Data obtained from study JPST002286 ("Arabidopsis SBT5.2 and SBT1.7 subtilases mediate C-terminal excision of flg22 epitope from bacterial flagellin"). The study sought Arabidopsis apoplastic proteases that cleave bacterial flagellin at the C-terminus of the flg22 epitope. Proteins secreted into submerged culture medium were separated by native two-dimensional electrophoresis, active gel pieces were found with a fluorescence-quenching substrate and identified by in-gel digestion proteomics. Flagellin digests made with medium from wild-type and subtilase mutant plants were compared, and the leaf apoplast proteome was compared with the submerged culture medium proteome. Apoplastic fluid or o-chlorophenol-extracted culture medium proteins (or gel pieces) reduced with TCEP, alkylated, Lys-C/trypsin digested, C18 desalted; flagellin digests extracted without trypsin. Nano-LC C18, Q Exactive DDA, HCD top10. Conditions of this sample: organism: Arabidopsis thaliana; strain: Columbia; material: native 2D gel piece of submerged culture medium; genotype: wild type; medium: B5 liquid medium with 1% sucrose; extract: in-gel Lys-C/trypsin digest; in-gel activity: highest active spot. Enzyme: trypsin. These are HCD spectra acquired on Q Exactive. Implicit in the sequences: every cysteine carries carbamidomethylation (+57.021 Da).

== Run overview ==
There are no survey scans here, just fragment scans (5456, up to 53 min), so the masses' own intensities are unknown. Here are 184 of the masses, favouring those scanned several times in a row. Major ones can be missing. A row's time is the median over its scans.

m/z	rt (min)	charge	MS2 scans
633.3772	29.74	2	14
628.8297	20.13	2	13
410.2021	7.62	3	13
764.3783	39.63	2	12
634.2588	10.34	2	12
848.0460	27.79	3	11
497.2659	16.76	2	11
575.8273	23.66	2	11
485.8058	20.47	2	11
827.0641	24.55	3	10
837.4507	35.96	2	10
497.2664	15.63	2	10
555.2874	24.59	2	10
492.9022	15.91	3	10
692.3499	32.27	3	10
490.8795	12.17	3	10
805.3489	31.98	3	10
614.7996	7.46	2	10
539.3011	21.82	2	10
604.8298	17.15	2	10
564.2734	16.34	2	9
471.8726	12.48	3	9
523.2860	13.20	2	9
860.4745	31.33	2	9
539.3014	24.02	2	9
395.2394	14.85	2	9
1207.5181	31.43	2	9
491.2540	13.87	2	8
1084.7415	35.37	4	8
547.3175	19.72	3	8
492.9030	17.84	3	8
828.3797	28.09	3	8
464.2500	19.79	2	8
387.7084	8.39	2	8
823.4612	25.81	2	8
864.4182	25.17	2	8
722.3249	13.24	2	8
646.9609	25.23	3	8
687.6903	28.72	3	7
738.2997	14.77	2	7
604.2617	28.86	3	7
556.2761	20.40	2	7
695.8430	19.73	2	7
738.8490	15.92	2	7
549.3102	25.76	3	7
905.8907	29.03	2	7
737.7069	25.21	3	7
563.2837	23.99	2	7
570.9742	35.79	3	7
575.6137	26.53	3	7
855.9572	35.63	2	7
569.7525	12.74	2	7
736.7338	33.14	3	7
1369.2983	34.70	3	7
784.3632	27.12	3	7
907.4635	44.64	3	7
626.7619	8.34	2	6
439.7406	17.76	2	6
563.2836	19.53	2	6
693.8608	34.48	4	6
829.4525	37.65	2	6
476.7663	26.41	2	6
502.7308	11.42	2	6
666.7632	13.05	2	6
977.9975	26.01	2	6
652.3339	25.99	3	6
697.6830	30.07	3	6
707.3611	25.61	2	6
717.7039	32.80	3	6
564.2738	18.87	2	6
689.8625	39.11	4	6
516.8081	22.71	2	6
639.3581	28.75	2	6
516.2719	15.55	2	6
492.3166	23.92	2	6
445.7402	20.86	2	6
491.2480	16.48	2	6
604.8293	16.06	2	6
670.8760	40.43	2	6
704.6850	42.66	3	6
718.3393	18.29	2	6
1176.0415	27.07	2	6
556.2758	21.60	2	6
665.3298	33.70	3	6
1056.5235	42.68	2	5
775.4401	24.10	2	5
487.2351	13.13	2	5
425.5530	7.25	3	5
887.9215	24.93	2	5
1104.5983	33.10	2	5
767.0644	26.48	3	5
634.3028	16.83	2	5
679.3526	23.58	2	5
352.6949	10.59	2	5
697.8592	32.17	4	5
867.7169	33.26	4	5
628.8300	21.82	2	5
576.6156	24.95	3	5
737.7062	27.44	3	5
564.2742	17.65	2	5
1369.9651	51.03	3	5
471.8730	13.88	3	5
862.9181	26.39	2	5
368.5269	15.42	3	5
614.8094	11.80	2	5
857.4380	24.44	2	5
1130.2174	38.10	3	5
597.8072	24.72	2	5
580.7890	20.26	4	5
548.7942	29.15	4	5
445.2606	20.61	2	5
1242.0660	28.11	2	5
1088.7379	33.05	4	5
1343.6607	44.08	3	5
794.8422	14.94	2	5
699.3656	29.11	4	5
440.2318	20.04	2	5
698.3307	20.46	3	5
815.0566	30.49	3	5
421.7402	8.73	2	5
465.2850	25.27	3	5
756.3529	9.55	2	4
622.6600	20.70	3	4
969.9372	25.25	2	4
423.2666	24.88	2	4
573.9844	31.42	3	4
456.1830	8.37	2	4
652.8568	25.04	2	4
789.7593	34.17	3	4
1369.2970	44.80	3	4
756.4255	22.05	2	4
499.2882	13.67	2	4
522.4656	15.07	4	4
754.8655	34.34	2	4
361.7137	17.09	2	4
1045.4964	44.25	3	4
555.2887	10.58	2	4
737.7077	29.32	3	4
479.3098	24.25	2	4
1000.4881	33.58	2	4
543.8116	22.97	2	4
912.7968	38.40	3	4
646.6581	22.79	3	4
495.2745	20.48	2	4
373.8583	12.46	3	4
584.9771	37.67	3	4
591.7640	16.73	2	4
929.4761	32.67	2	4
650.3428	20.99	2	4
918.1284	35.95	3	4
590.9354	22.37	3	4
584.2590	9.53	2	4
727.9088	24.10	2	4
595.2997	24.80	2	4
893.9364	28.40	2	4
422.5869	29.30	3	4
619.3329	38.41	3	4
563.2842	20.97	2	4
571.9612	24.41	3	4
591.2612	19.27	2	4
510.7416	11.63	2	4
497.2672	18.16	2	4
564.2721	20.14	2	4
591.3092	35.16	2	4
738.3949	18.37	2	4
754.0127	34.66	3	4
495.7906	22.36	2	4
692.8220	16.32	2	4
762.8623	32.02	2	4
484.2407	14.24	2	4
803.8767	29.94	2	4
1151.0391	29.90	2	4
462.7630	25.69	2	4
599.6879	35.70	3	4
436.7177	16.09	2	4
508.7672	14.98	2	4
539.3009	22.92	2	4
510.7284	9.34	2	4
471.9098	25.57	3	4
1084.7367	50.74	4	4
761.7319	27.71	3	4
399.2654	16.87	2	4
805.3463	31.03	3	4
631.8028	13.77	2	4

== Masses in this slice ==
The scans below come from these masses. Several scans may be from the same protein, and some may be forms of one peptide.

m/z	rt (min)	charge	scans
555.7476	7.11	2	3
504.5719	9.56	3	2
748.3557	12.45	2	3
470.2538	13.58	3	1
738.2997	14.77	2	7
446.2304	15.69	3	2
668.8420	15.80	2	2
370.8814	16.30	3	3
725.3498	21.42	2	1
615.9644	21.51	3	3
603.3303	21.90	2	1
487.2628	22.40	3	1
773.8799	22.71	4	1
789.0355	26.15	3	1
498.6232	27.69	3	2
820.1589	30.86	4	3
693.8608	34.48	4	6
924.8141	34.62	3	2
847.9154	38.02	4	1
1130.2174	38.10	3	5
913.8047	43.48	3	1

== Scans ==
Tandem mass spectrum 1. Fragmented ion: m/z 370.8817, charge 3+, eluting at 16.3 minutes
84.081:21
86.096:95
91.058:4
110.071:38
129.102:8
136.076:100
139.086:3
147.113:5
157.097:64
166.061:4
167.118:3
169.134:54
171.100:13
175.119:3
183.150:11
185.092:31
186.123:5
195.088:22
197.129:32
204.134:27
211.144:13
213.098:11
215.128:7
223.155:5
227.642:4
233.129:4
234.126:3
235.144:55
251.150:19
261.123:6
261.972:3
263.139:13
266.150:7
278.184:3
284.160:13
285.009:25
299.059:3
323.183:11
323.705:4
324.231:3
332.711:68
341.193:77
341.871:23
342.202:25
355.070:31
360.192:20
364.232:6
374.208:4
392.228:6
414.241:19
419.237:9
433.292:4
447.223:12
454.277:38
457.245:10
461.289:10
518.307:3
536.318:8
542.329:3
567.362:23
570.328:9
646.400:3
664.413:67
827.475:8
Interpretation: SPVYPLIHGK
Confidence in the match: very strong, 99%
From: CO(2)-response secreted protease (CRSP, Q9LNU1, Arabidopsis thaliana)
Peak labels: imm K-NH3 = 84.08, imm L/I = 86.10, imm H = 110.07, y1-H2O = 129.10, imm Y = 136.08, y1 = 147.11, a2 = 157.10, int PV-CO = 169.13, y3 2+ = 171.10, int PL-CO = 183.15, b2 = 185.09, y2-H2O = 186.12, int HG = 195.09, int PV = 197.13, y2 = 204.13, int PL = 211.14, int IH-CO = 223.16, y4 2+ = 227.64, int YP-CO = 233.13, int VY-CO = 235.14, int IH = 251.15, int YP = 261.12, int VY = 263.14, b3-H2O = 266.15, b3 = 284.16, y3-H2O = 323.18, y6 2+ = 332.71, y3 = 341.19, y9 3+ = 341.87, int PVY = 360.19, int LIH = 364.23, int YPL = 374.21, y7 2+ = 414.24, b4 = 447.22, y4 = 454.28, int PVYP = 457.25, int PLIH = 461.29, int PLIHG = 518.31, y5 = 567.36, int PVYPL = 570.33, y6 = 664.41, y7 = 827.48

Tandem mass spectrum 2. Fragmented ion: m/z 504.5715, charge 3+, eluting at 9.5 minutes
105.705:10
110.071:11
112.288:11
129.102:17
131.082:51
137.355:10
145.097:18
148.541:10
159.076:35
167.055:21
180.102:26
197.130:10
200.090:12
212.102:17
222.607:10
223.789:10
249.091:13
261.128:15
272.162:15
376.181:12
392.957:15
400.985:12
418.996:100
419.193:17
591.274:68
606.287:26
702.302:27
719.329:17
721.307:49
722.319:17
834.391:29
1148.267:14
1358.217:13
Interpretation: SAIM(ox)TTATQTNNDK
Confidence in the match: strong, 90%
From: CO(2)-response secreted protease (CRSP, Q9LNU1, Arabidopsis thaliana)
Peak labels: y1-H2O = 129.10, a2 = 131.08, b2 = 159.08, b3 = 272.16, y3 = 376.18, b4 = 419.19, y5 = 591.27, y6-NH3 = 702.30, y6 = 719.33

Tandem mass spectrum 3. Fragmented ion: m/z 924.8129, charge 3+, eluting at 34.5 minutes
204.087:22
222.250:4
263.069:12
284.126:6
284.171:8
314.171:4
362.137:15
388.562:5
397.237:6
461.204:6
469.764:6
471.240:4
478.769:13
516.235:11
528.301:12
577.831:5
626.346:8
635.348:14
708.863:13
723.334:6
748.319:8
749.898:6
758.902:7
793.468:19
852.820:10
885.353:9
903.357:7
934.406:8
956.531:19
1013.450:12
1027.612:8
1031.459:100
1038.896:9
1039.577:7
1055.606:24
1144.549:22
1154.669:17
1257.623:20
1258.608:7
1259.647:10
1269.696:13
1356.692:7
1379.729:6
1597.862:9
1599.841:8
Interpretation: QQRPLAVYVVDM(ox)VLLPGEMFGEHK
Confidence in the match: strong, 90%
From: Fasciclin-like arabinogalactan protein 9 (FLA9, Q9ZWA8, Arabidopsis thaliana)
Peak labels: int DM(ox) = 263.07, int PGE = 284.13, y2 = 284.17, int VVD = 314.17, int VDM(ox) = 362.14, b7 2+ = 397.24, int VVDM(ox) = 461.20, b8-H2O 2+ = 469.76, b8 2+ = 478.77, y9 2+ = 516.24, b9 2+ = 528.30, b10 2+ = 577.83, b11-H2O 2+ = 626.35, b11 2+ = 635.35, b12 2+ = 708.86, b13-NH3 2+ = 749.90, b7 = 793.47, y8 = 934.41, b8 = 956.53, y9-H2O = 1013.45, y9 = 1031.46, b9 = 1055.61, y10 = 1144.55, b10 = 1154.67, y11 = 1257.62, b11 = 1269.70, y12 = 1356.69

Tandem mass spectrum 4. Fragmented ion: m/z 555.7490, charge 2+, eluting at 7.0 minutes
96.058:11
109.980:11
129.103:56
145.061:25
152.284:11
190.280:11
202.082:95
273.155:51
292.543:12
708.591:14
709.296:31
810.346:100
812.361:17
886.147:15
Interpretation: SGGVTDDSGSTK
Confidence in the match: strong, 90%
From: Fasciclin-like arabinogalactan protein 9 (FLA9, Q9ZWA8, Arabidopsis thaliana)
Peak labels: y1-H2O = 129.10, b2 = 145.06, b3 = 202.08, y7 = 709.30, y8 = 810.35

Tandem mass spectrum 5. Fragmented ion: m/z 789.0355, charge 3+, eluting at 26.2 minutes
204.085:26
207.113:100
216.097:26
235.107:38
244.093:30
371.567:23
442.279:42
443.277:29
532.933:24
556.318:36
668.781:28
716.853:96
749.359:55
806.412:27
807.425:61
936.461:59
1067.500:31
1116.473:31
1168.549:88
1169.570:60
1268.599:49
Interpretation: AYDQNYLTEVTMENHNPLGR
Confidence in the match: strong, 90%
From: COBRA-like protein 9 (COBL9, Q9FJ13, Arabidopsis thaliana)
Peak labels: a2 = 207.11, int DQ-CO = 216.10, b2 = 235.11, int DQ = 244.09, y4 = 442.28, y5 = 556.32, y13 2+ = 749.36, y7 = 807.43, y8 = 936.46, y9 = 1067.50, y10 = 1168.55

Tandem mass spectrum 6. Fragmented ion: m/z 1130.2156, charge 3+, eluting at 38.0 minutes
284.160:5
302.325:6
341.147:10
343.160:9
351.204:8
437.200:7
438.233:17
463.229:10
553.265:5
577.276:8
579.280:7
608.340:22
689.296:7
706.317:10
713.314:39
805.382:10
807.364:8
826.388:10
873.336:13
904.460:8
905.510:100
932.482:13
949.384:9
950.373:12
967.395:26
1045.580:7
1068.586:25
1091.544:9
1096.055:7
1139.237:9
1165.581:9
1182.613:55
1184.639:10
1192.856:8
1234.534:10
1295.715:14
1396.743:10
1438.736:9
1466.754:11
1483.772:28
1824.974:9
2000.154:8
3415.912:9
Interpretation: AFPENFTCPADSNLDLISTINYPSIGISGFK
Confidence in the match: strong, 90%
From: CO(2)-response secreted protease (CRSP, Q9LNU1, Arabidopsis thaliana)
Peak labels: int PEN = 341.15, int NLD = 343.16, y3 = 351.20, y4 = 438.23, y6 = 608.34, b6-NH3 = 689.30, b6 = 706.32, b7 = 807.36, y9 = 905.51, b8-H2O = 949.38, b8-NH3 = 950.37, b8 = 967.40, y11-NH3 = 1165.58, y11 = 1182.61, y13 = 1396.74, y14-NH3 = 1466.75, y14 = 1483.77, y17 = 1824.97

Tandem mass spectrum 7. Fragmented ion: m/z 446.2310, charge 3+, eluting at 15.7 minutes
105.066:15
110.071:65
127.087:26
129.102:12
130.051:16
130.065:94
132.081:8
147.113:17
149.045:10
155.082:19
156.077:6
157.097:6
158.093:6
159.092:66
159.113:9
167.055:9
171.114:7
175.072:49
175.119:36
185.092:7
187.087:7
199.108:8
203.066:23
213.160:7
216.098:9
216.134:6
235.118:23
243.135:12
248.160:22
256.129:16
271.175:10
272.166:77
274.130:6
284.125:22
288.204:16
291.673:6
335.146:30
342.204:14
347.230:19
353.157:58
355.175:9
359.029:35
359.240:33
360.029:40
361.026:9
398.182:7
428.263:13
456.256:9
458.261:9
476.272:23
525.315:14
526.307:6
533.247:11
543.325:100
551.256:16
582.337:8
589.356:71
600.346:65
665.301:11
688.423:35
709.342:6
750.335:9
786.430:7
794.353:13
Interpretation: SQHPTWGPSAIR
Confidence in the match: very strong, 99%
From: CO(2)-response secreted protease (CRSP, Q9LNU1, Arabidopsis thaliana)
Peak labels: imm H = 110.07, int GP-CO = 127.09, int GP = 155.08, int PS-CO = 157.10, y1-NH3 = 158.09, imm W = 159.09, int PT-CO = 171.11, y1 = 175.12, int PS = 185.09, int PT = 199.11, b2 = 216.10, int HP = 235.12, int PSA = 256.13, y2-NH3 = 271.18, y5 2+ = 272.17, y2 = 288.20, y6-H2O 2+ = 291.67, b3-H2O = 335.15, b3 = 353.16, y3 = 359.24, y4-H2O = 428.26, y5-H2O = 525.32, b5-H2O = 533.25, y5 = 543.33, b5 = 551.26, y6-H2O = 582.34, y6 = 600.35, y7 = 786.43, b7 = 794.35
Probably mixed in: DSVLEVTK [z=2] - y1 = 147.11, b2 = 203.07, y2 = 248.16, y3 = 347.23, y4 = 476.27, y5 = 589.36, y6 = 688.42

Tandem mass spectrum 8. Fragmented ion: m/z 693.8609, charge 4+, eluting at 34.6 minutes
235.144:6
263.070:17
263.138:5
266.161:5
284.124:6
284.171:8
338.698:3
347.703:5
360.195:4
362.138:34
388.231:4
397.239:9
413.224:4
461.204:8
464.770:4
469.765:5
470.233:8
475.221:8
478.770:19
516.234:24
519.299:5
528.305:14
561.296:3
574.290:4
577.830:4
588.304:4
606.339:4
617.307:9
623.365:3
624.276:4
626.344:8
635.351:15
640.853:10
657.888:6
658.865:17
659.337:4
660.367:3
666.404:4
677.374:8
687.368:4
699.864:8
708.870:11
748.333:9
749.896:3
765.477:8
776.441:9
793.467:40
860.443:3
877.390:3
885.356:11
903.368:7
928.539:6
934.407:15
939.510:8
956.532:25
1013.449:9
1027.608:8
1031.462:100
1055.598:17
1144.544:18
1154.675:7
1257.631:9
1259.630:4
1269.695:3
Same neutral mass as scan 3, in a different charge state and at about the same time. Recurring here: that scan's b11 2+, b12 2+, y2, y8, y9, y9 2+, y10 and y11.
Interpretation: QQRPLAVYVVDM(ox)VLLPGEMFGEHK
Confidence in the match: very strong, 99%
From: Fasciclin-like arabinogalactan protein 9 (FLA9, Q9ZWA8, Arabidopsis thaliana)
Peak labels: int VY-CO = 235.14, int DM(ox) = 263.07, int VY = 263.14, y2-H2O = 266.16, int PGE = 284.12, y2 = 284.17, b6-H2O 2+ = 338.70, b6 2+ = 347.70, int M(ox)VL = 360.20, int VDM(ox) = 362.14, b7-H2O 2+ = 388.23, b7 2+ = 397.24, b3 = 413.22, int VVDM(ox) = 461.20, b8-H2O 2+ = 469.77, y4 = 470.23, int DM(ox)VL = 475.22, b8 2+ = 478.77, y9 2+ = 516.23, b9-H2O 2+ = 519.30, b9 2+ = 528.31, b10 2+ = 577.83, b5-NH3 = 606.34, y5 = 617.31, b5 = 623.37, b11-H2O 2+ = 626.34, b11 2+ = 635.35, b6-NH3 = 677.37, b12-H2O 2+ = 699.86, b12 2+ = 708.87, b13-NH3 2+ = 749.90, a7 = 765.48, b7-NH3 = 776.44, b7 = 793.47, y7 = 877.39, a8 = 928.54, y8 = 934.41, b8-NH3 = 939.51, b8 = 956.53, y9-H2O = 1013.45, a9 = 1027.61, y9 = 1031.46, b9 = 1055.60, y10 = 1144.54, b10 = 1154.68, y11 = 1257.63, b11 = 1269.70

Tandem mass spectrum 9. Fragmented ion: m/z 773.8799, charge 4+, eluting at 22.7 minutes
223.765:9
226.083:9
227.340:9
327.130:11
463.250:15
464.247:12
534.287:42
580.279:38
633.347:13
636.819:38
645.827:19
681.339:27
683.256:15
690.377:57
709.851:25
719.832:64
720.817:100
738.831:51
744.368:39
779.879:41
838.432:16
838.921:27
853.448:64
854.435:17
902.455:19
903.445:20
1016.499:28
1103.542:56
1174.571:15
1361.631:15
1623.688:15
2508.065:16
Interpretation: DVIGHGSHVSSTIAGSAVENASYYGVASGTAK
Confidence in the match: strong, 90%
From: CO(2)-response secreted protease (CRSP, Q9LNU1, Arabidopsis thaliana)
Peak labels: y5 = 463.25, y6 = 534.29, b12-H2O 2+ = 580.28, y7 = 633.35, b13-H2O 2+ = 636.82, b13 2+ = 645.83, b14 2+ = 681.34, y8 = 690.38, b15 2+ = 709.85, b16-H2O 2+ = 744.37, b17-H2O 2+ = 779.88, b18 2+ = 838.43, y9 = 853.45, b9 = 902.46, y28 3+ = 903.45, y10 = 1016.50, y11 = 1103.54, y12 = 1174.57

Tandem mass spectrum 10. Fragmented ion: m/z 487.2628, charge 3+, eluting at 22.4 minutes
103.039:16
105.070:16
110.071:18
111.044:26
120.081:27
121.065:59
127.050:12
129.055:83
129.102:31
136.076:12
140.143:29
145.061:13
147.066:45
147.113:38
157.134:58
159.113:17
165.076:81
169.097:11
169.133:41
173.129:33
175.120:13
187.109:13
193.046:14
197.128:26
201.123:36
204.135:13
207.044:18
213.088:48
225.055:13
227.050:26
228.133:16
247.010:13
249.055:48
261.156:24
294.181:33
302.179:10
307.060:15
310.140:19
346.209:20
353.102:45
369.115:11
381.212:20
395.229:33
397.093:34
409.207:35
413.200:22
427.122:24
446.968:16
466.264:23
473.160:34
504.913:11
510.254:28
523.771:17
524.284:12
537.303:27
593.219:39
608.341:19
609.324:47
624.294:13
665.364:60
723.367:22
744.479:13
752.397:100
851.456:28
Interpretation: ISPDPVVSGAAATFK
Confidence in the match: very strong, 99%
From: MD-2-related lipid-recognition domain-containing protein (AN1_LOCUS14714, A0A654FH82, Arabidopsis thaliana)
Peak labels: imm F = 120.08, y1-H2O = 129.10, y1 = 147.11, a2 = 173.13, b2 = 201.12, y2 = 294.18, int PDP = 310.14, y3 = 395.23, int PDPV = 409.21, b4 = 413.20, y4 = 466.26, b5 = 510.25, y5 = 537.30, y6 = 608.34, b6 = 609.32, y7 = 665.36, y8 = 752.40, y9 = 851.46

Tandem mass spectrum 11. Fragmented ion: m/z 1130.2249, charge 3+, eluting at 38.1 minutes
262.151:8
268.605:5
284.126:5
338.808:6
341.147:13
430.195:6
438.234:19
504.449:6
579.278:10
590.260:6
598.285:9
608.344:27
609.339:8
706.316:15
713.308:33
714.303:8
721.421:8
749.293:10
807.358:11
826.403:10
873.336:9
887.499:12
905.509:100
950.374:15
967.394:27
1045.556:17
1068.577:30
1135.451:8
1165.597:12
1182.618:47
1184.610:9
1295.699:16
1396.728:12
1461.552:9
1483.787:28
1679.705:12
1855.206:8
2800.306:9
The same precursor as scan 6 and at about the same time. Recurring here: that scan's b7, b8, y4, y6, y9, y11, y13 and y14.
Interpretation: AFPENFTCPADSNLDLISTINYPSIGISGFK
Confidence in the match: strong, 90%
From: CO(2)-response secreted protease (CRSP, Q9LNU1, Arabidopsis thaliana)
Peak labels: int PAD = 284.13, int PEN = 341.15, int DSNL = 430.20, y4 = 438.23, int PADSNL = 598.29, y6 = 608.34, b6 = 706.32, y7 = 721.42, int PENFTC = 749.29, b7 = 807.36, y9-H2O = 887.50, y9 = 905.51, b8-NH3 = 950.37, b8 = 967.39, y10 = 1068.58, y11-NH3 = 1165.60, y11 = 1182.62, y12 = 1295.70, y13 = 1396.73, y14 = 1483.79, b15 = 1679.71

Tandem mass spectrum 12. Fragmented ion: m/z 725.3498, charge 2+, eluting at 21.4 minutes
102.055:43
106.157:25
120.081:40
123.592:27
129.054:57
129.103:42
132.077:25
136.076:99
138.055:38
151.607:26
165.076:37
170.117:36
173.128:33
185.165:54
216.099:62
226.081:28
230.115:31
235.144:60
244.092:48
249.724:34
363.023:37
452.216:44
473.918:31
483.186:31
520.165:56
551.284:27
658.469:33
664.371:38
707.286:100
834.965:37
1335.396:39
Interpretation: NENGEELLVMSSK
Confidence in the match: strong, 90%
From: glucose-6-phosphate 1-epimerase (At4g25900, Q9SVZ5, Arabidopsis thaliana)
Peak labels: imm E = 102.06, y1-H2O = 129.10, a2 = 216.10, b2-H2O = 226.08, b2 = 244.09, y4 = 452.22, y5 = 551.28, y6 = 664.37

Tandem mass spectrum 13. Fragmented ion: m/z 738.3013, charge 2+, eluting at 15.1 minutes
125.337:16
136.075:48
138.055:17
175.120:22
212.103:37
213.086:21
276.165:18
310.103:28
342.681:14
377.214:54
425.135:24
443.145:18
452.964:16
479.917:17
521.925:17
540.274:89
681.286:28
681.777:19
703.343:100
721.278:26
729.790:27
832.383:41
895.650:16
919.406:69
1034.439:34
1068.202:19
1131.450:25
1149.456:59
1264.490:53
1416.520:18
Interpretation: NPDDDSEYYTTR
Confidence in the match: very strong, 99%
From: CO(2)-response secreted protease (CRSP, Q9LNU1, Arabidopsis thaliana)
Peak labels: imm Y = 136.08, y1 = 175.12, b2 = 212.10, int PD = 213.09, y2 = 276.17, b3-NH3 = 310.10, y3 = 377.21, b4-NH3 = 425.14, y4 = 540.27, y11 2+ = 681.29, y5 = 703.34, precursor-NH3 2+ = 729.79, y6 = 832.38, y7 = 919.41, y8 = 1034.44, y9-H2O = 1131.45, y9 = 1149.46, y10 = 1264.49

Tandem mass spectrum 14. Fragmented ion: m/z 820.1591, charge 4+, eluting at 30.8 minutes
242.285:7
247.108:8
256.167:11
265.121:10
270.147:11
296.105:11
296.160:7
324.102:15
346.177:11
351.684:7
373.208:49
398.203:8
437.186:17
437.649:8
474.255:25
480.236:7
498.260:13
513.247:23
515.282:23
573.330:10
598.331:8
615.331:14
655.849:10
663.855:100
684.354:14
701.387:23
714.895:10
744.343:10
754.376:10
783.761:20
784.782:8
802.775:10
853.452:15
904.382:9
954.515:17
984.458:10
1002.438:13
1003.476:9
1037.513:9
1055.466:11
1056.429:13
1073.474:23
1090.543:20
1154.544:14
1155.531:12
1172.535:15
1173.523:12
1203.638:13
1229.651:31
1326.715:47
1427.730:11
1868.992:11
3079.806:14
Interpretation: TVTNVGEDGEAVYTVSVETPPGFNIQVTPEK
Confidence in the match: strong, 90%
From: CO(2)-response secreted protease (CRSP, Q9LNU1, Arabidopsis thaliana)
Peak labels: int YT-H2O = 247.11, int YT = 265.12, int TPP = 296.16, y3 = 373.21, b4-H2O = 398.20, y4 = 474.26, b5-NH3 = 498.26, int PPGFN = 513.25, b5 = 515.28, y5 = 573.33, y11 2+ = 615.33, y12 2+ = 663.86, y6-NH3 = 684.35, y6 = 701.39, b10 = 1002.44, b11-H2O = 1055.47, b11 = 1073.47, b12 = 1172.54, y11 = 1229.65, y12 = 1326.72

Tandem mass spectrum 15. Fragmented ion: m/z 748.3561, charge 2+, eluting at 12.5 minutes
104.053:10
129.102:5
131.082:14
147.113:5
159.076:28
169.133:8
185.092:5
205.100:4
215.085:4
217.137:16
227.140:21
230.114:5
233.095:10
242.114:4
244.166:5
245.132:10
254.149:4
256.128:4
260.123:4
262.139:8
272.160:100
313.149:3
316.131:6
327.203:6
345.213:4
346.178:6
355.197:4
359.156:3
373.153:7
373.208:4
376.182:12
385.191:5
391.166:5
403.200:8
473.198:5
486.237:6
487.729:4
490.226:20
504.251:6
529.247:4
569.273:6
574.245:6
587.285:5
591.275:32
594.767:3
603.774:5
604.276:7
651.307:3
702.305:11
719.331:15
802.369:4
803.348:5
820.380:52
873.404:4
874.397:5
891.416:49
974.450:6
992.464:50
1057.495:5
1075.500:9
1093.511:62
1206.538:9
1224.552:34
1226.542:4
Relative to scan 2, this peptide measures about 16.00 Da lighter. The peaks in common include scan 2's b2, b3, y3, y5 and y6. Moved by the same mass: scan 2's b4 to 403.20.
Interpretation: SAIMTTATQTNNDK
Confidence in the match: very strong, 99%
From: CO(2)-response secreted protease (CRSP, Q9LNU1, Arabidopsis thaliana)
Peak labels: imm M = 104.05, y1-H2O = 129.10, a2 = 131.08, y1 = 147.11, b2 = 159.08, int MT-CO = 205.10, int MT-H2O = 215.09, int IM-CO = 217.14, int TQ = 230.11, int MT = 233.10, a3 = 244.17, int IM = 245.13, b3-H2O = 254.15, y2 = 262.14, b3 = 272.16, int IMT = 346.18, y3-NH3 = 359.16, y3 = 376.18, b4-H2O = 385.19, b4 = 403.20, y4-NH3 = 473.20, b5-H2O = 486.24, y9-H2O 2+ = 487.73, y4 = 490.23, b5 = 504.25, y5-NH3 = 574.25, b6-H2O = 587.29, y5 = 591.28, y11-H2O 2+ = 603.77, y11-H2O 2+ isotope = 604.28, y6-NH3 = 702.31, y6 = 719.33, y7-H2O = 802.37, y7-NH3 = 803.35, y7 = 820.38, y8-H2O = 873.40, y8-NH3 = 874.40, y8 = 891.42, y9-H2O = 974.45, y9 = 992.46, y10-H2O = 1075.50, y10 = 1093.51, y11-H2O = 1206.54, y11 = 1224.55

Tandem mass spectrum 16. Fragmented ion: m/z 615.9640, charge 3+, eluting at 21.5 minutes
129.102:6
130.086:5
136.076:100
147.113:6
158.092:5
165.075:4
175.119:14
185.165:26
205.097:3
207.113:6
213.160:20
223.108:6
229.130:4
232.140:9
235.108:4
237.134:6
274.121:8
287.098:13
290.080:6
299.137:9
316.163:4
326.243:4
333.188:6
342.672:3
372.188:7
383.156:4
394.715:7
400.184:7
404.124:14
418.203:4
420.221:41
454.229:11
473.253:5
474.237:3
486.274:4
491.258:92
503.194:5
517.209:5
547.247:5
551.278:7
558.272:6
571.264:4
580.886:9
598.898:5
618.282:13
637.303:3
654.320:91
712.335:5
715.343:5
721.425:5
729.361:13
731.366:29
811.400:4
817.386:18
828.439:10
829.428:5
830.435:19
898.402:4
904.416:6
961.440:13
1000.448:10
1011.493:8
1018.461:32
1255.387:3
Interpretation: IVLCENVGGSYYASSAR
Confidence in the match: very strong, 99%
From: CO(2)-response secreted protease (CRSP, Q9LNU1, Arabidopsis thaliana)
Peak labels: imm Y = 136.08, y1-NH3 = 158.09, y1 = 175.12, a2 = 185.17, int YA-CO = 207.11, b2 = 213.16, y2-NH3 = 229.13, int YA = 235.11, int LC = 274.12, int CE = 290.08, y3-NH3 = 316.16, b3 = 326.24, y3 = 333.19, int ENVG = 400.18, int CEN = 404.12, y4 = 420.22, b4 = 486.27, y5 = 491.26, int CENV = 503.19, int LCEN = 517.21, y6 = 654.32, b6-NH3 = 712.34, b6 = 729.36, b7-NH3 = 811.40, y7 = 817.39, y8 = 904.42, y9 = 961.44, y10-H2O = 1000.45, b10-H2O = 1011.49, y10 = 1018.46

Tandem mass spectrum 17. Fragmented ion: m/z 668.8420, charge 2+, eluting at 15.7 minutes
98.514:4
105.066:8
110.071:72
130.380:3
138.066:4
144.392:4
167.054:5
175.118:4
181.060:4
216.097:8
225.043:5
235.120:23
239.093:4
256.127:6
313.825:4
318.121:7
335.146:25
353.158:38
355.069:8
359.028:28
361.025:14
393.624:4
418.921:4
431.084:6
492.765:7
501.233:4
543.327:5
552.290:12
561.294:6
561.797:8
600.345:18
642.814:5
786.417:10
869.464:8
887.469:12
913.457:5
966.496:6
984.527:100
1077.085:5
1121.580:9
The same neutral mass as scan 7, at another charge and at about the same time. Shared peaks include that scan's b2, b3, y1, y5, y6 and y7.
Interpretation: SQHPTWGPSAIR
Confidence in the match: very strong, 99%
From: CO(2)-response secreted protease (CRSP, Q9LNU1, Arabidopsis thaliana)
Peak labels: imm H = 110.07, y1 = 175.12, b2 = 216.10, int HP = 235.12, int PSA = 256.13, b3-H2O = 335.15, b3 = 353.16, y9 2+ = 492.77, y5 = 543.33, y10-H2O 2+ = 552.29, y10 2+ = 561.29, y10 2+ isotope = 561.80, y6 = 600.35, y7 = 786.42, y8-H2O = 869.46, y8 = 887.47, y9 = 984.53, y10 = 1121.58

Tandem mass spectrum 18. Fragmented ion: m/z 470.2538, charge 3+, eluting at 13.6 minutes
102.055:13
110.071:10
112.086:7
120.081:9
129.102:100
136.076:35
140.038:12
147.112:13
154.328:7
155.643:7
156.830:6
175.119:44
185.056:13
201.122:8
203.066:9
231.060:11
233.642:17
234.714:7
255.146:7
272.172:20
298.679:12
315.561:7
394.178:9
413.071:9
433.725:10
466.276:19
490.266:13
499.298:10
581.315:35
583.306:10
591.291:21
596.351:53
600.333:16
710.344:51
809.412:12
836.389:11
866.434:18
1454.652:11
Interpretation: KVSDLGVEDYKR
Confidence in the match: very strong, 99%
From: glucose-6-phosphate 1-epimerase (At4g25900, Q9SVZ5, Arabidopsis thaliana)
Peak labels: imm E = 102.06, imm R-NH3 = 112.09, imm Y = 136.08, y1 = 175.12, int SD-H2O = 185.06, int SD = 203.07, y3 2+ = 233.64, y7 2+ = 433.73, y3 = 466.28, y8 2+ = 490.27, b6-NH3 = 583.31, y10 2+ = 591.29, b6 = 600.33, y5 = 710.34, y6 = 809.41, y7 = 866.43

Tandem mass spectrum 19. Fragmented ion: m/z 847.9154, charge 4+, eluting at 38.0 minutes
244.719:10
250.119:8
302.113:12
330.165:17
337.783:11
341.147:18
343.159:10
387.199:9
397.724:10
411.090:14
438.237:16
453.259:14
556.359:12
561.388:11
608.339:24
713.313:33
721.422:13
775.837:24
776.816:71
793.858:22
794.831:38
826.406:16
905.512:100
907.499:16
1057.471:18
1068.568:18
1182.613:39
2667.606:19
The same neutral mass as scan 6, in a different charge state and at about the same time. The peaks in common include that scan's y4, y6, y9 and y11.
Interpretation: AFPENFTCPADSNLDLISTINYPSIGISGFK
Confidence in the match: weak, 60%
From: CO(2)-response secreted protease (CRSP, Q9LNU1, Arabidopsis thaliana), if the peptide is right
Peak labels: int PEN = 341.15, int NLD = 343.16, y4 = 438.24, y9 2+ = 453.26, y6 = 608.34, y7 = 721.42, y9 = 905.51, y10 = 1068.57, y11 = 1182.61

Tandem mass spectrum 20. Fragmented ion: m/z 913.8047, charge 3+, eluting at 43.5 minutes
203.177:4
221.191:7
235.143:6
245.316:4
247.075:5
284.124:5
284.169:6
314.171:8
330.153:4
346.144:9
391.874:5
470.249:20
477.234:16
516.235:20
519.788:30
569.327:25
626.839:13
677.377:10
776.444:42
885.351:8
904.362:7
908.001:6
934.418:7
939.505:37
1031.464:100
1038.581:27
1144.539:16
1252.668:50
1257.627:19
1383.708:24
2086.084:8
Relative to scan 8, the neutral mass is about 33.02 Da lighter. The peaks in common include scan 8's y2, y8, y9, y9 2+, y10 and y11.
Interpretation: (pyro)-QQRPLAVYVVDMVLLPGEMFGEHK
Confidence in the match: very strong, 99%
From: Fasciclin-like arabinogalactan protein 9 (FLA9, Q9ZWA8, Arabidopsis thaliana)
Peak labels: int DM = 247.08, int PGE = 284.12, y2 = 284.17, int VVD = 314.17, int VDM = 346.14, b8 2+ = 470.25, int YVVD = 477.23, y9 2+ = 516.24, b9 2+ = 519.79, b10 2+ = 569.33, b11 2+ = 626.84, b6 = 677.38, b7 = 776.44, y8 = 934.42, b8 = 939.51, y9 = 1031.46, b9 = 1038.58, y10 = 1144.54, b11 = 1252.67, y11 = 1257.63, b12 = 1383.71

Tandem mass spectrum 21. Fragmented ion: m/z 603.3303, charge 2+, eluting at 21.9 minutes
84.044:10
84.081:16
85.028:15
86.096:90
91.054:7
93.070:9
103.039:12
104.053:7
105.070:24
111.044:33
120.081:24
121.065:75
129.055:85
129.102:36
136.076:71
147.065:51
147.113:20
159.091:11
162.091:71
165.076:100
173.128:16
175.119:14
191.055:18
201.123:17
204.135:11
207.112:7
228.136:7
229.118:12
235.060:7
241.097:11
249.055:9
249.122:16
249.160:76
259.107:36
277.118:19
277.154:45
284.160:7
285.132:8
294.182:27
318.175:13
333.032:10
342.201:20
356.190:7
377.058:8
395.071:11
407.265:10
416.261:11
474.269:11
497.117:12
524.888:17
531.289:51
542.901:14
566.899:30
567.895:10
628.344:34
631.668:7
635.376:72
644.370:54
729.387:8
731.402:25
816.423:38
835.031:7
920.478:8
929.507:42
Interpretation: LYLSTPDQLR
Confidence in the match: very strong, 99%
From: glucose-6-phosphate 1-epimerase (At4g25900, Q9SVZ5, Arabidopsis thaliana)
Peak labels: imm Q-NH3 = 84.04, imm L/I = 86.10, imm Y = 136.08, y1 = 175.12, a2 = 249.16, b2 = 277.15, y6-H2O 2+ = 356.19, y3 = 416.26, y4 = 531.29, y5 = 628.34, y6 = 729.39, y7 = 816.42, y8 = 929.51

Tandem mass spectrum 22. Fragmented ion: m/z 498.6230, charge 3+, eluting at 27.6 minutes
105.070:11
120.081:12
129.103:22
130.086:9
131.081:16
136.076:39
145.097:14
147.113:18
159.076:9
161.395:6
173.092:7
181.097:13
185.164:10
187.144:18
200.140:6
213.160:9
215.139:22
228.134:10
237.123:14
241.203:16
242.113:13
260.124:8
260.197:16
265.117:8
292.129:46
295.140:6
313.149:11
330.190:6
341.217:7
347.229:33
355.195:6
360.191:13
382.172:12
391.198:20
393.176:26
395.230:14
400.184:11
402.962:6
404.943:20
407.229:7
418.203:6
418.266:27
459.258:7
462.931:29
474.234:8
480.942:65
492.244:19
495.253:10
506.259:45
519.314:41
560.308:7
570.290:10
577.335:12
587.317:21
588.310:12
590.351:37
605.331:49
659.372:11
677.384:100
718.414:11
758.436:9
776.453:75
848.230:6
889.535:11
Interpretation: LTYQVIVSATASLK
Confidence in the match: very strong, 99%
From: CO(2)-response secreted protease (CRSP, Q9LNU1, Arabidopsis thaliana)
Peak labels: y1-H2O = 129.10, y1-NH3 = 130.09, int SA-CO = 131.08, imm Y = 136.08, int AT-CO = 145.10, y1 = 147.11, int SA = 159.08, int AT = 173.09, int VI-CO = 185.16, a2 = 187.14, int QV-CO = 200.14, int VI = 213.16, b2 = 215.14, int QV = 228.13, int TY-CO = 237.12, int SAT-H2O = 242.11, int SAT = 260.12, y2 = 260.20, int TY = 265.12, int YQ = 292.13, y7-H2O 2+ = 330.19, int QVI = 341.22, y3 = 347.23, b3-H2O = 360.19, int YQV = 391.20, int TYQ = 393.18, y4 = 418.27, int TYQV = 492.24, b4 = 506.26, y5 = 519.31, a5 = 577.34, b5-H2O = 587.32, y6 = 590.35, b5 = 605.33, y7-H2O = 659.37, y7 = 677.38, b6 = 718.41, y8-H2O = 758.44, y8 = 776.45, y9 = 889.54

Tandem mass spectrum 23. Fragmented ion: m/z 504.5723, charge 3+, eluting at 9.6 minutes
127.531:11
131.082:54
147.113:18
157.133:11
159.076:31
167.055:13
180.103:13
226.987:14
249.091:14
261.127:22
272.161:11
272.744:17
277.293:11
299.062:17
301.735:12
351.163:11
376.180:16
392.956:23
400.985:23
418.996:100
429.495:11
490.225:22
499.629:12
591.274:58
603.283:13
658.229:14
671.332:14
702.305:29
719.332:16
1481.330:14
The same precursor as scan 2 and at about the same time. The peaks in common include that scan's b2, b3, y3, y5 and y6.
Interpretation: SAIM(ox)TTATQTNNDK
Confidence in the match: very strong, 99%
From: CO(2)-response secreted protease (CRSP, Q9LNU1, Arabidopsis thaliana)
Peak labels: a2 = 131.08, y1 = 147.11, b2 = 159.08, int M(ox)T = 249.09, int IM(ox) = 261.13, b3 = 272.16, y6-H2O 2+ = 351.16, y3 = 376.18, y4 = 490.23, y5 = 591.27, b6-H2O = 603.28, y6-NH3 = 702.31, y6 = 719.33

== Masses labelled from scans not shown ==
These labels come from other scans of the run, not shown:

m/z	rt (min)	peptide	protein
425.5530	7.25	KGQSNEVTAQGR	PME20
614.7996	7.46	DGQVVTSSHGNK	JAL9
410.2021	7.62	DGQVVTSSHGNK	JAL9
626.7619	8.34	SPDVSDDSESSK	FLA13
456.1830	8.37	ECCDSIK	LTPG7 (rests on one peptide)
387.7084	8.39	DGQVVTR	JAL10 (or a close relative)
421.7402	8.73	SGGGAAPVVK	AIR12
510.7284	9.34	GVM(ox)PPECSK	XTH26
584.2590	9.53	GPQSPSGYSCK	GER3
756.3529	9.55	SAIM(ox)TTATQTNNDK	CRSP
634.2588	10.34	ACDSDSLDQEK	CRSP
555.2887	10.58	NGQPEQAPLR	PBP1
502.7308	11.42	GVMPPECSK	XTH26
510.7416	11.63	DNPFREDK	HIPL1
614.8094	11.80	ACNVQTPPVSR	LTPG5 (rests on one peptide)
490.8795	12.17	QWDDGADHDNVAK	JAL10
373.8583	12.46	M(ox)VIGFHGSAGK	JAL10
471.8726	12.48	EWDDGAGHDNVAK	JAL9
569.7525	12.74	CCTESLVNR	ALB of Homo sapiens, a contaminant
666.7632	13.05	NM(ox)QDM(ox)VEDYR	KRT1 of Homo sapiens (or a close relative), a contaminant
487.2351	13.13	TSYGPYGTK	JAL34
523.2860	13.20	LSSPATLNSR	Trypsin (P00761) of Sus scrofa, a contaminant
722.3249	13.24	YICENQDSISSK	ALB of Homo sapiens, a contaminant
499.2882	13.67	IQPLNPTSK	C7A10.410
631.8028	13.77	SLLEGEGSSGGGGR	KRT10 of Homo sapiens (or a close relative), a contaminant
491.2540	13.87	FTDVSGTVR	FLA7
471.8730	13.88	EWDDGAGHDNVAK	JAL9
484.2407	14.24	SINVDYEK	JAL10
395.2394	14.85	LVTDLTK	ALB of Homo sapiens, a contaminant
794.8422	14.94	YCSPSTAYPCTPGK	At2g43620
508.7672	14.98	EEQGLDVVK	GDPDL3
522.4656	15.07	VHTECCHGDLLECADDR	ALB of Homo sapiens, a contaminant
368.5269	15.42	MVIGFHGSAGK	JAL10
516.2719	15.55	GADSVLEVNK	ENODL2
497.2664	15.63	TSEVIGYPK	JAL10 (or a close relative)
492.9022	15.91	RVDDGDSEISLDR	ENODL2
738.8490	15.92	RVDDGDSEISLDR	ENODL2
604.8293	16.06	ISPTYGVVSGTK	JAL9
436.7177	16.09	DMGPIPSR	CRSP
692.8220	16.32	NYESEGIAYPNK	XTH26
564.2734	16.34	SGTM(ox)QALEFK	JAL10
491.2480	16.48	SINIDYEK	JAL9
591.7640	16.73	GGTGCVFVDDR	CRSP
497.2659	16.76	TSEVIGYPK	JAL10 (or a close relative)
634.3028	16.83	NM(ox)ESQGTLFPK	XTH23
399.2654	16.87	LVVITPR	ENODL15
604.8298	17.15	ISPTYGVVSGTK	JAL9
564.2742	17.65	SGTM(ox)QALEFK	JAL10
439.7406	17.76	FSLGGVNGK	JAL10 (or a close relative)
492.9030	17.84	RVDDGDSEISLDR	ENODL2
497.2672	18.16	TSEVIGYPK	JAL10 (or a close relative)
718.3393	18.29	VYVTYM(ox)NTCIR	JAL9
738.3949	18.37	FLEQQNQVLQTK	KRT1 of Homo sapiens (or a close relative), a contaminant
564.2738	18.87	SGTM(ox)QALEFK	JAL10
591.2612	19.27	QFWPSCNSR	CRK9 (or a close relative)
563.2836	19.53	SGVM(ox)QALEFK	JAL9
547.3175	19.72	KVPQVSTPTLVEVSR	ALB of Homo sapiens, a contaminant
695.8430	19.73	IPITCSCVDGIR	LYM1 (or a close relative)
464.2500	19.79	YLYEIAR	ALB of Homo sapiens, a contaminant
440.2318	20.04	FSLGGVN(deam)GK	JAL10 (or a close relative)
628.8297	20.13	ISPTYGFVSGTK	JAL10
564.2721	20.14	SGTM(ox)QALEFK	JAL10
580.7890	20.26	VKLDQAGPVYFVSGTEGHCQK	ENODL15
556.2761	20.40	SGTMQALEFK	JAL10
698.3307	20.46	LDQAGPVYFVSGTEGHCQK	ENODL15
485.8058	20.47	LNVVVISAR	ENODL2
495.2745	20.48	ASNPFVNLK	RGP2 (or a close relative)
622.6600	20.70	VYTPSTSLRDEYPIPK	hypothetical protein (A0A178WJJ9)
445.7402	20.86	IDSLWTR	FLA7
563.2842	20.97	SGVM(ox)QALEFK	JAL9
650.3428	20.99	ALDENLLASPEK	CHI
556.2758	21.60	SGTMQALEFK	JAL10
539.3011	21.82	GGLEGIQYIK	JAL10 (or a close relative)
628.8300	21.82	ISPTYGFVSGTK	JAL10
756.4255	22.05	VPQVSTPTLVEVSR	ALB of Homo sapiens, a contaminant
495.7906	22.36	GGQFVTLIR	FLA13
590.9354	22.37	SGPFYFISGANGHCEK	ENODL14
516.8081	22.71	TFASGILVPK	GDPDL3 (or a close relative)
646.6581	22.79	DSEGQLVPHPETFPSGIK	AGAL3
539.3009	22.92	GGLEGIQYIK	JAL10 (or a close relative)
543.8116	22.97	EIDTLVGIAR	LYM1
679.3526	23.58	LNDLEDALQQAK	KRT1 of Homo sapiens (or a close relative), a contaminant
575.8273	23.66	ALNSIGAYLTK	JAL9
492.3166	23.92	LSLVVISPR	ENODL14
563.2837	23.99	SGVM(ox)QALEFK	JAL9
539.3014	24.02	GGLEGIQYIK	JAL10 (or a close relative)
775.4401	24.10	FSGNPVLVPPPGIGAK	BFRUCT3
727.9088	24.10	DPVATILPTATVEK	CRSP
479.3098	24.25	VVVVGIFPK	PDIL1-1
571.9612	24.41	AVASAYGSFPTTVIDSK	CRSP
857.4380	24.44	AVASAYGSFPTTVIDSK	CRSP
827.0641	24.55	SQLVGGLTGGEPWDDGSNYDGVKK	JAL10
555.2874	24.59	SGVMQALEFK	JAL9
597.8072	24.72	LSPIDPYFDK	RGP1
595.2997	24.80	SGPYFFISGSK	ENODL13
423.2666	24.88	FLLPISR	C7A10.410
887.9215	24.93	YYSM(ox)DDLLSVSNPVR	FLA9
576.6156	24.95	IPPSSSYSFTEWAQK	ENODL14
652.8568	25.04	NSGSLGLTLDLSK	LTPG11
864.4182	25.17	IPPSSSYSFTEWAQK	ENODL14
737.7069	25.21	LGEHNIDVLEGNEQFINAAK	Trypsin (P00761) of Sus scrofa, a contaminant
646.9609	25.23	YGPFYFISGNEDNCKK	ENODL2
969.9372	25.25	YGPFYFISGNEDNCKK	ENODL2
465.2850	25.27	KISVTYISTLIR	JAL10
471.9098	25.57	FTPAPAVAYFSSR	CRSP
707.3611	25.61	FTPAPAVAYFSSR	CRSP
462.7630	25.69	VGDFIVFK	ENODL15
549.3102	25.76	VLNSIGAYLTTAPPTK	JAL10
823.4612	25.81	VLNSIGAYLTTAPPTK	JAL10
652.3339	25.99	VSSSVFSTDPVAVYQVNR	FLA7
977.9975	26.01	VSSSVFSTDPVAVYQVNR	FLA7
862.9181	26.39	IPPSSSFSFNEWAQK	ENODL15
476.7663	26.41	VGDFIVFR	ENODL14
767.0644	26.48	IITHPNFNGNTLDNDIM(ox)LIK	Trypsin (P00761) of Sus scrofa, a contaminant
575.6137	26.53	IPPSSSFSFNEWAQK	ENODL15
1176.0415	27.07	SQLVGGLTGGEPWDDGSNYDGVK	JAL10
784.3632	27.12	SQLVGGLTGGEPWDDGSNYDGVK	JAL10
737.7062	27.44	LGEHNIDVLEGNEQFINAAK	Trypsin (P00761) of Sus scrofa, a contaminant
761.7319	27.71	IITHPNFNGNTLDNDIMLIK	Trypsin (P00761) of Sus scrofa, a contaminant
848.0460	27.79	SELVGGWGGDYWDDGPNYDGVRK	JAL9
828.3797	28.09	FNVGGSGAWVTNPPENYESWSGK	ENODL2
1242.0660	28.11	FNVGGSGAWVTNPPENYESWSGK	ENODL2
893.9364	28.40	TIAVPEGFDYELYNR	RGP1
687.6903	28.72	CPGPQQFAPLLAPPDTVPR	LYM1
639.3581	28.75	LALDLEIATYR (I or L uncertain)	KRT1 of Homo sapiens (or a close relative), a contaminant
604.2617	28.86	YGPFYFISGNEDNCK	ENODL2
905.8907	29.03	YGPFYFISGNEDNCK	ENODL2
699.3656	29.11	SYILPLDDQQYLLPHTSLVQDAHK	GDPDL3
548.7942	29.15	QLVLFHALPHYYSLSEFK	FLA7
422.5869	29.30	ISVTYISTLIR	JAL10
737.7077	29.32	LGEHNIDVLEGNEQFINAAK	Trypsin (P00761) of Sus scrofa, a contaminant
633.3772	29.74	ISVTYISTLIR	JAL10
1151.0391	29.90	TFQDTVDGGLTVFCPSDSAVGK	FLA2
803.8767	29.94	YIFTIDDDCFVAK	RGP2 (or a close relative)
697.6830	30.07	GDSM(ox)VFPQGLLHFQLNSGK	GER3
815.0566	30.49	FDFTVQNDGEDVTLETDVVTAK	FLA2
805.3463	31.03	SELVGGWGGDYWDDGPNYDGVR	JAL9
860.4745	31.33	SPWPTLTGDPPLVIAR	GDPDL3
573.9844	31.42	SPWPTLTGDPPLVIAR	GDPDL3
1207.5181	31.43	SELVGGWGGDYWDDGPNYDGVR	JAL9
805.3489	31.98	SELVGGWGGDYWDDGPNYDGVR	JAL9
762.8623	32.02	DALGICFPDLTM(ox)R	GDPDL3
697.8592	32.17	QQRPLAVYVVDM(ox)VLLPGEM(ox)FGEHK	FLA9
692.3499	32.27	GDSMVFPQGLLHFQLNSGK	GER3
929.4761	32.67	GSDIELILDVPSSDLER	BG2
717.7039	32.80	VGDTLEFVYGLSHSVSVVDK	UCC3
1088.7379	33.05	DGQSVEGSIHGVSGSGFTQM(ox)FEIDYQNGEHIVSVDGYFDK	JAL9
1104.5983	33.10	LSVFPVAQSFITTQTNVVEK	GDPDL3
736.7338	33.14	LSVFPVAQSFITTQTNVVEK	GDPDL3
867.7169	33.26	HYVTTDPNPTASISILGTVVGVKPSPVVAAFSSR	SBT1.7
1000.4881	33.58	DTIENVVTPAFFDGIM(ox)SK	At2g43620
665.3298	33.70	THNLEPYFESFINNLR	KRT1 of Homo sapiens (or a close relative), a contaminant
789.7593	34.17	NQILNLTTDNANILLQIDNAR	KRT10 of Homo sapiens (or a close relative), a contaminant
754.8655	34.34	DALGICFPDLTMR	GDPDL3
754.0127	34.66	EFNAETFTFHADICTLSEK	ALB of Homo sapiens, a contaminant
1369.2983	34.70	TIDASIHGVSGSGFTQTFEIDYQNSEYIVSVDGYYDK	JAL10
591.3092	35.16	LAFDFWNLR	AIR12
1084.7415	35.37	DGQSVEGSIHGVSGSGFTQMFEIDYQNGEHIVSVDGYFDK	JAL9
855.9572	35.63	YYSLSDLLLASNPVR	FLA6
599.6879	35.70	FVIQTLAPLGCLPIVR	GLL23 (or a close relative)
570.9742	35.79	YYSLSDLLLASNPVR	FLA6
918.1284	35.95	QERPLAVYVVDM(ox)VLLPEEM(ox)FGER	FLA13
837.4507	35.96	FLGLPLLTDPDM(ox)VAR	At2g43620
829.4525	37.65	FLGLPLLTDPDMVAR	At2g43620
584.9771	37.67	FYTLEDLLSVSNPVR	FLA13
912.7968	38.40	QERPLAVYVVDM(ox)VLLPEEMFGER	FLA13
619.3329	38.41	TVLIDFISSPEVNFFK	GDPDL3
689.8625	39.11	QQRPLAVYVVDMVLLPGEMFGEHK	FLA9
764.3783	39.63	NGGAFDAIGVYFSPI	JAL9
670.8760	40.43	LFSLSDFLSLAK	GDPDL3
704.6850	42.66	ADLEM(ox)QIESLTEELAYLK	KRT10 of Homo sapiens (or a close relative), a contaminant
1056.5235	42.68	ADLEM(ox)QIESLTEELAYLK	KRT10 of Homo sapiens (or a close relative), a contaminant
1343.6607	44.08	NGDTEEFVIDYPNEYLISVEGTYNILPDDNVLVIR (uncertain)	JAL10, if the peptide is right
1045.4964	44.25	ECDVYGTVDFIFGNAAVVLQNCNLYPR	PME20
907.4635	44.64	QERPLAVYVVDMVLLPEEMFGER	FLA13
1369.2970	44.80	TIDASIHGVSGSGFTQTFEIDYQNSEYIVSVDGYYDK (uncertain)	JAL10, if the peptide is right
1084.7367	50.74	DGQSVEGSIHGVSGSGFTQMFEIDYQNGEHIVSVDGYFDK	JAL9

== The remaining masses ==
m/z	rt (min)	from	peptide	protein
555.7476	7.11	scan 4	SGGVTDDSGSTK	FLA9
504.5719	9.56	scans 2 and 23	SAIM(ox)TTATQTNNDK	CRSP
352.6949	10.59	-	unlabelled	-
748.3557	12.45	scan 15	SAIMTTATQTNNDK	CRSP
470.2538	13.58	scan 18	KVSDLGVEDYKR	glucose-6-phosphate 1-epimerase (Q9SVZ5)
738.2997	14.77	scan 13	NPDDDSEYYTTR	CRSP
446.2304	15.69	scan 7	SQHPTWGPSAIR	CRSP
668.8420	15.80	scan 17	SQHPTWGPSAIR	CRSP
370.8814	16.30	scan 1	SPVYPLIHGK	CRSP
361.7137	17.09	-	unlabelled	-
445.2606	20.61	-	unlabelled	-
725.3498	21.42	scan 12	NENGEELLVMSSK	glucose-6-phosphate 1-epimerase (Q9SVZ5)
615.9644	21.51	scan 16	IVLCENVGGSYYASSAR	CRSP
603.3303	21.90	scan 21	LYLSTPDQLR	glucose-6-phosphate 1-epimerase (Q9SVZ5)
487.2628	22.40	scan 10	ISPDPVVSGAAATFK	MD-2-related lipid-recognition domain-containing protein (A0A654FH82)
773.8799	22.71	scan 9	DVIGHGSHVSSTIAGSAVENASYYGVASGTAK	CRSP
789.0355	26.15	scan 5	AYDQNYLTEVTMENHNPLGR	COBL9
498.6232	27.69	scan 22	LTYQVIVSATASLK	CRSP
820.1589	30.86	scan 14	TVTNVGEDGEAVYTVSVETPPGFNIQVTPEK	CRSP
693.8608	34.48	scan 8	QQRPLAVYVVDM(ox)VLLPGEMFGEHK	FLA9
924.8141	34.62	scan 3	QQRPLAVYVVDM(ox)VLLPGEMFGEHK	FLA9
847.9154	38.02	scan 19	AFPENFTCPADSNLDLISTINYPSIGISGFK (uncertain)	CRSP, if the peptide is right
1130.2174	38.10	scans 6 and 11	AFPENFTCPADSNLDLISTINYPSIGISGFK	CRSP
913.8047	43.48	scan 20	(pyro)-QQRPLAVYVVDMVLLPGEMFGEHK	FLA9
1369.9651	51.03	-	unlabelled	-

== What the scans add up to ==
- Scans 1, 2, 6, 7, 9, 11, 13, 14, 15, 16, 17, 22 and 23: 9 peptides of CO(2)-response secreted protease (CRSP, Q9LNU1, Arabidopsis thaliana). These scans cover residues 194-237, 367-376, 405-421, 561-586, 646-676, 686-716 and 726-739 of its 769 residues. Scan 19 may belong here too.
- Scans 3, 4, 8 and 20: 2 peptides of Fasciclin-like arabinogalactan protein 9 (FLA9, Q9ZWA8, Arabidopsis thaliana). These scans cover residues 168-191 and 203-214 of its 247 residues.
- Scans 12, 18 and 21: 3 peptides of glucose-6-phosphate 1-epimerase (At4g25900, Q9SVZ5, Arabidopsis thaliana). These scans cover residues 66-78, 244-253 and 282-293 of its 329 residues.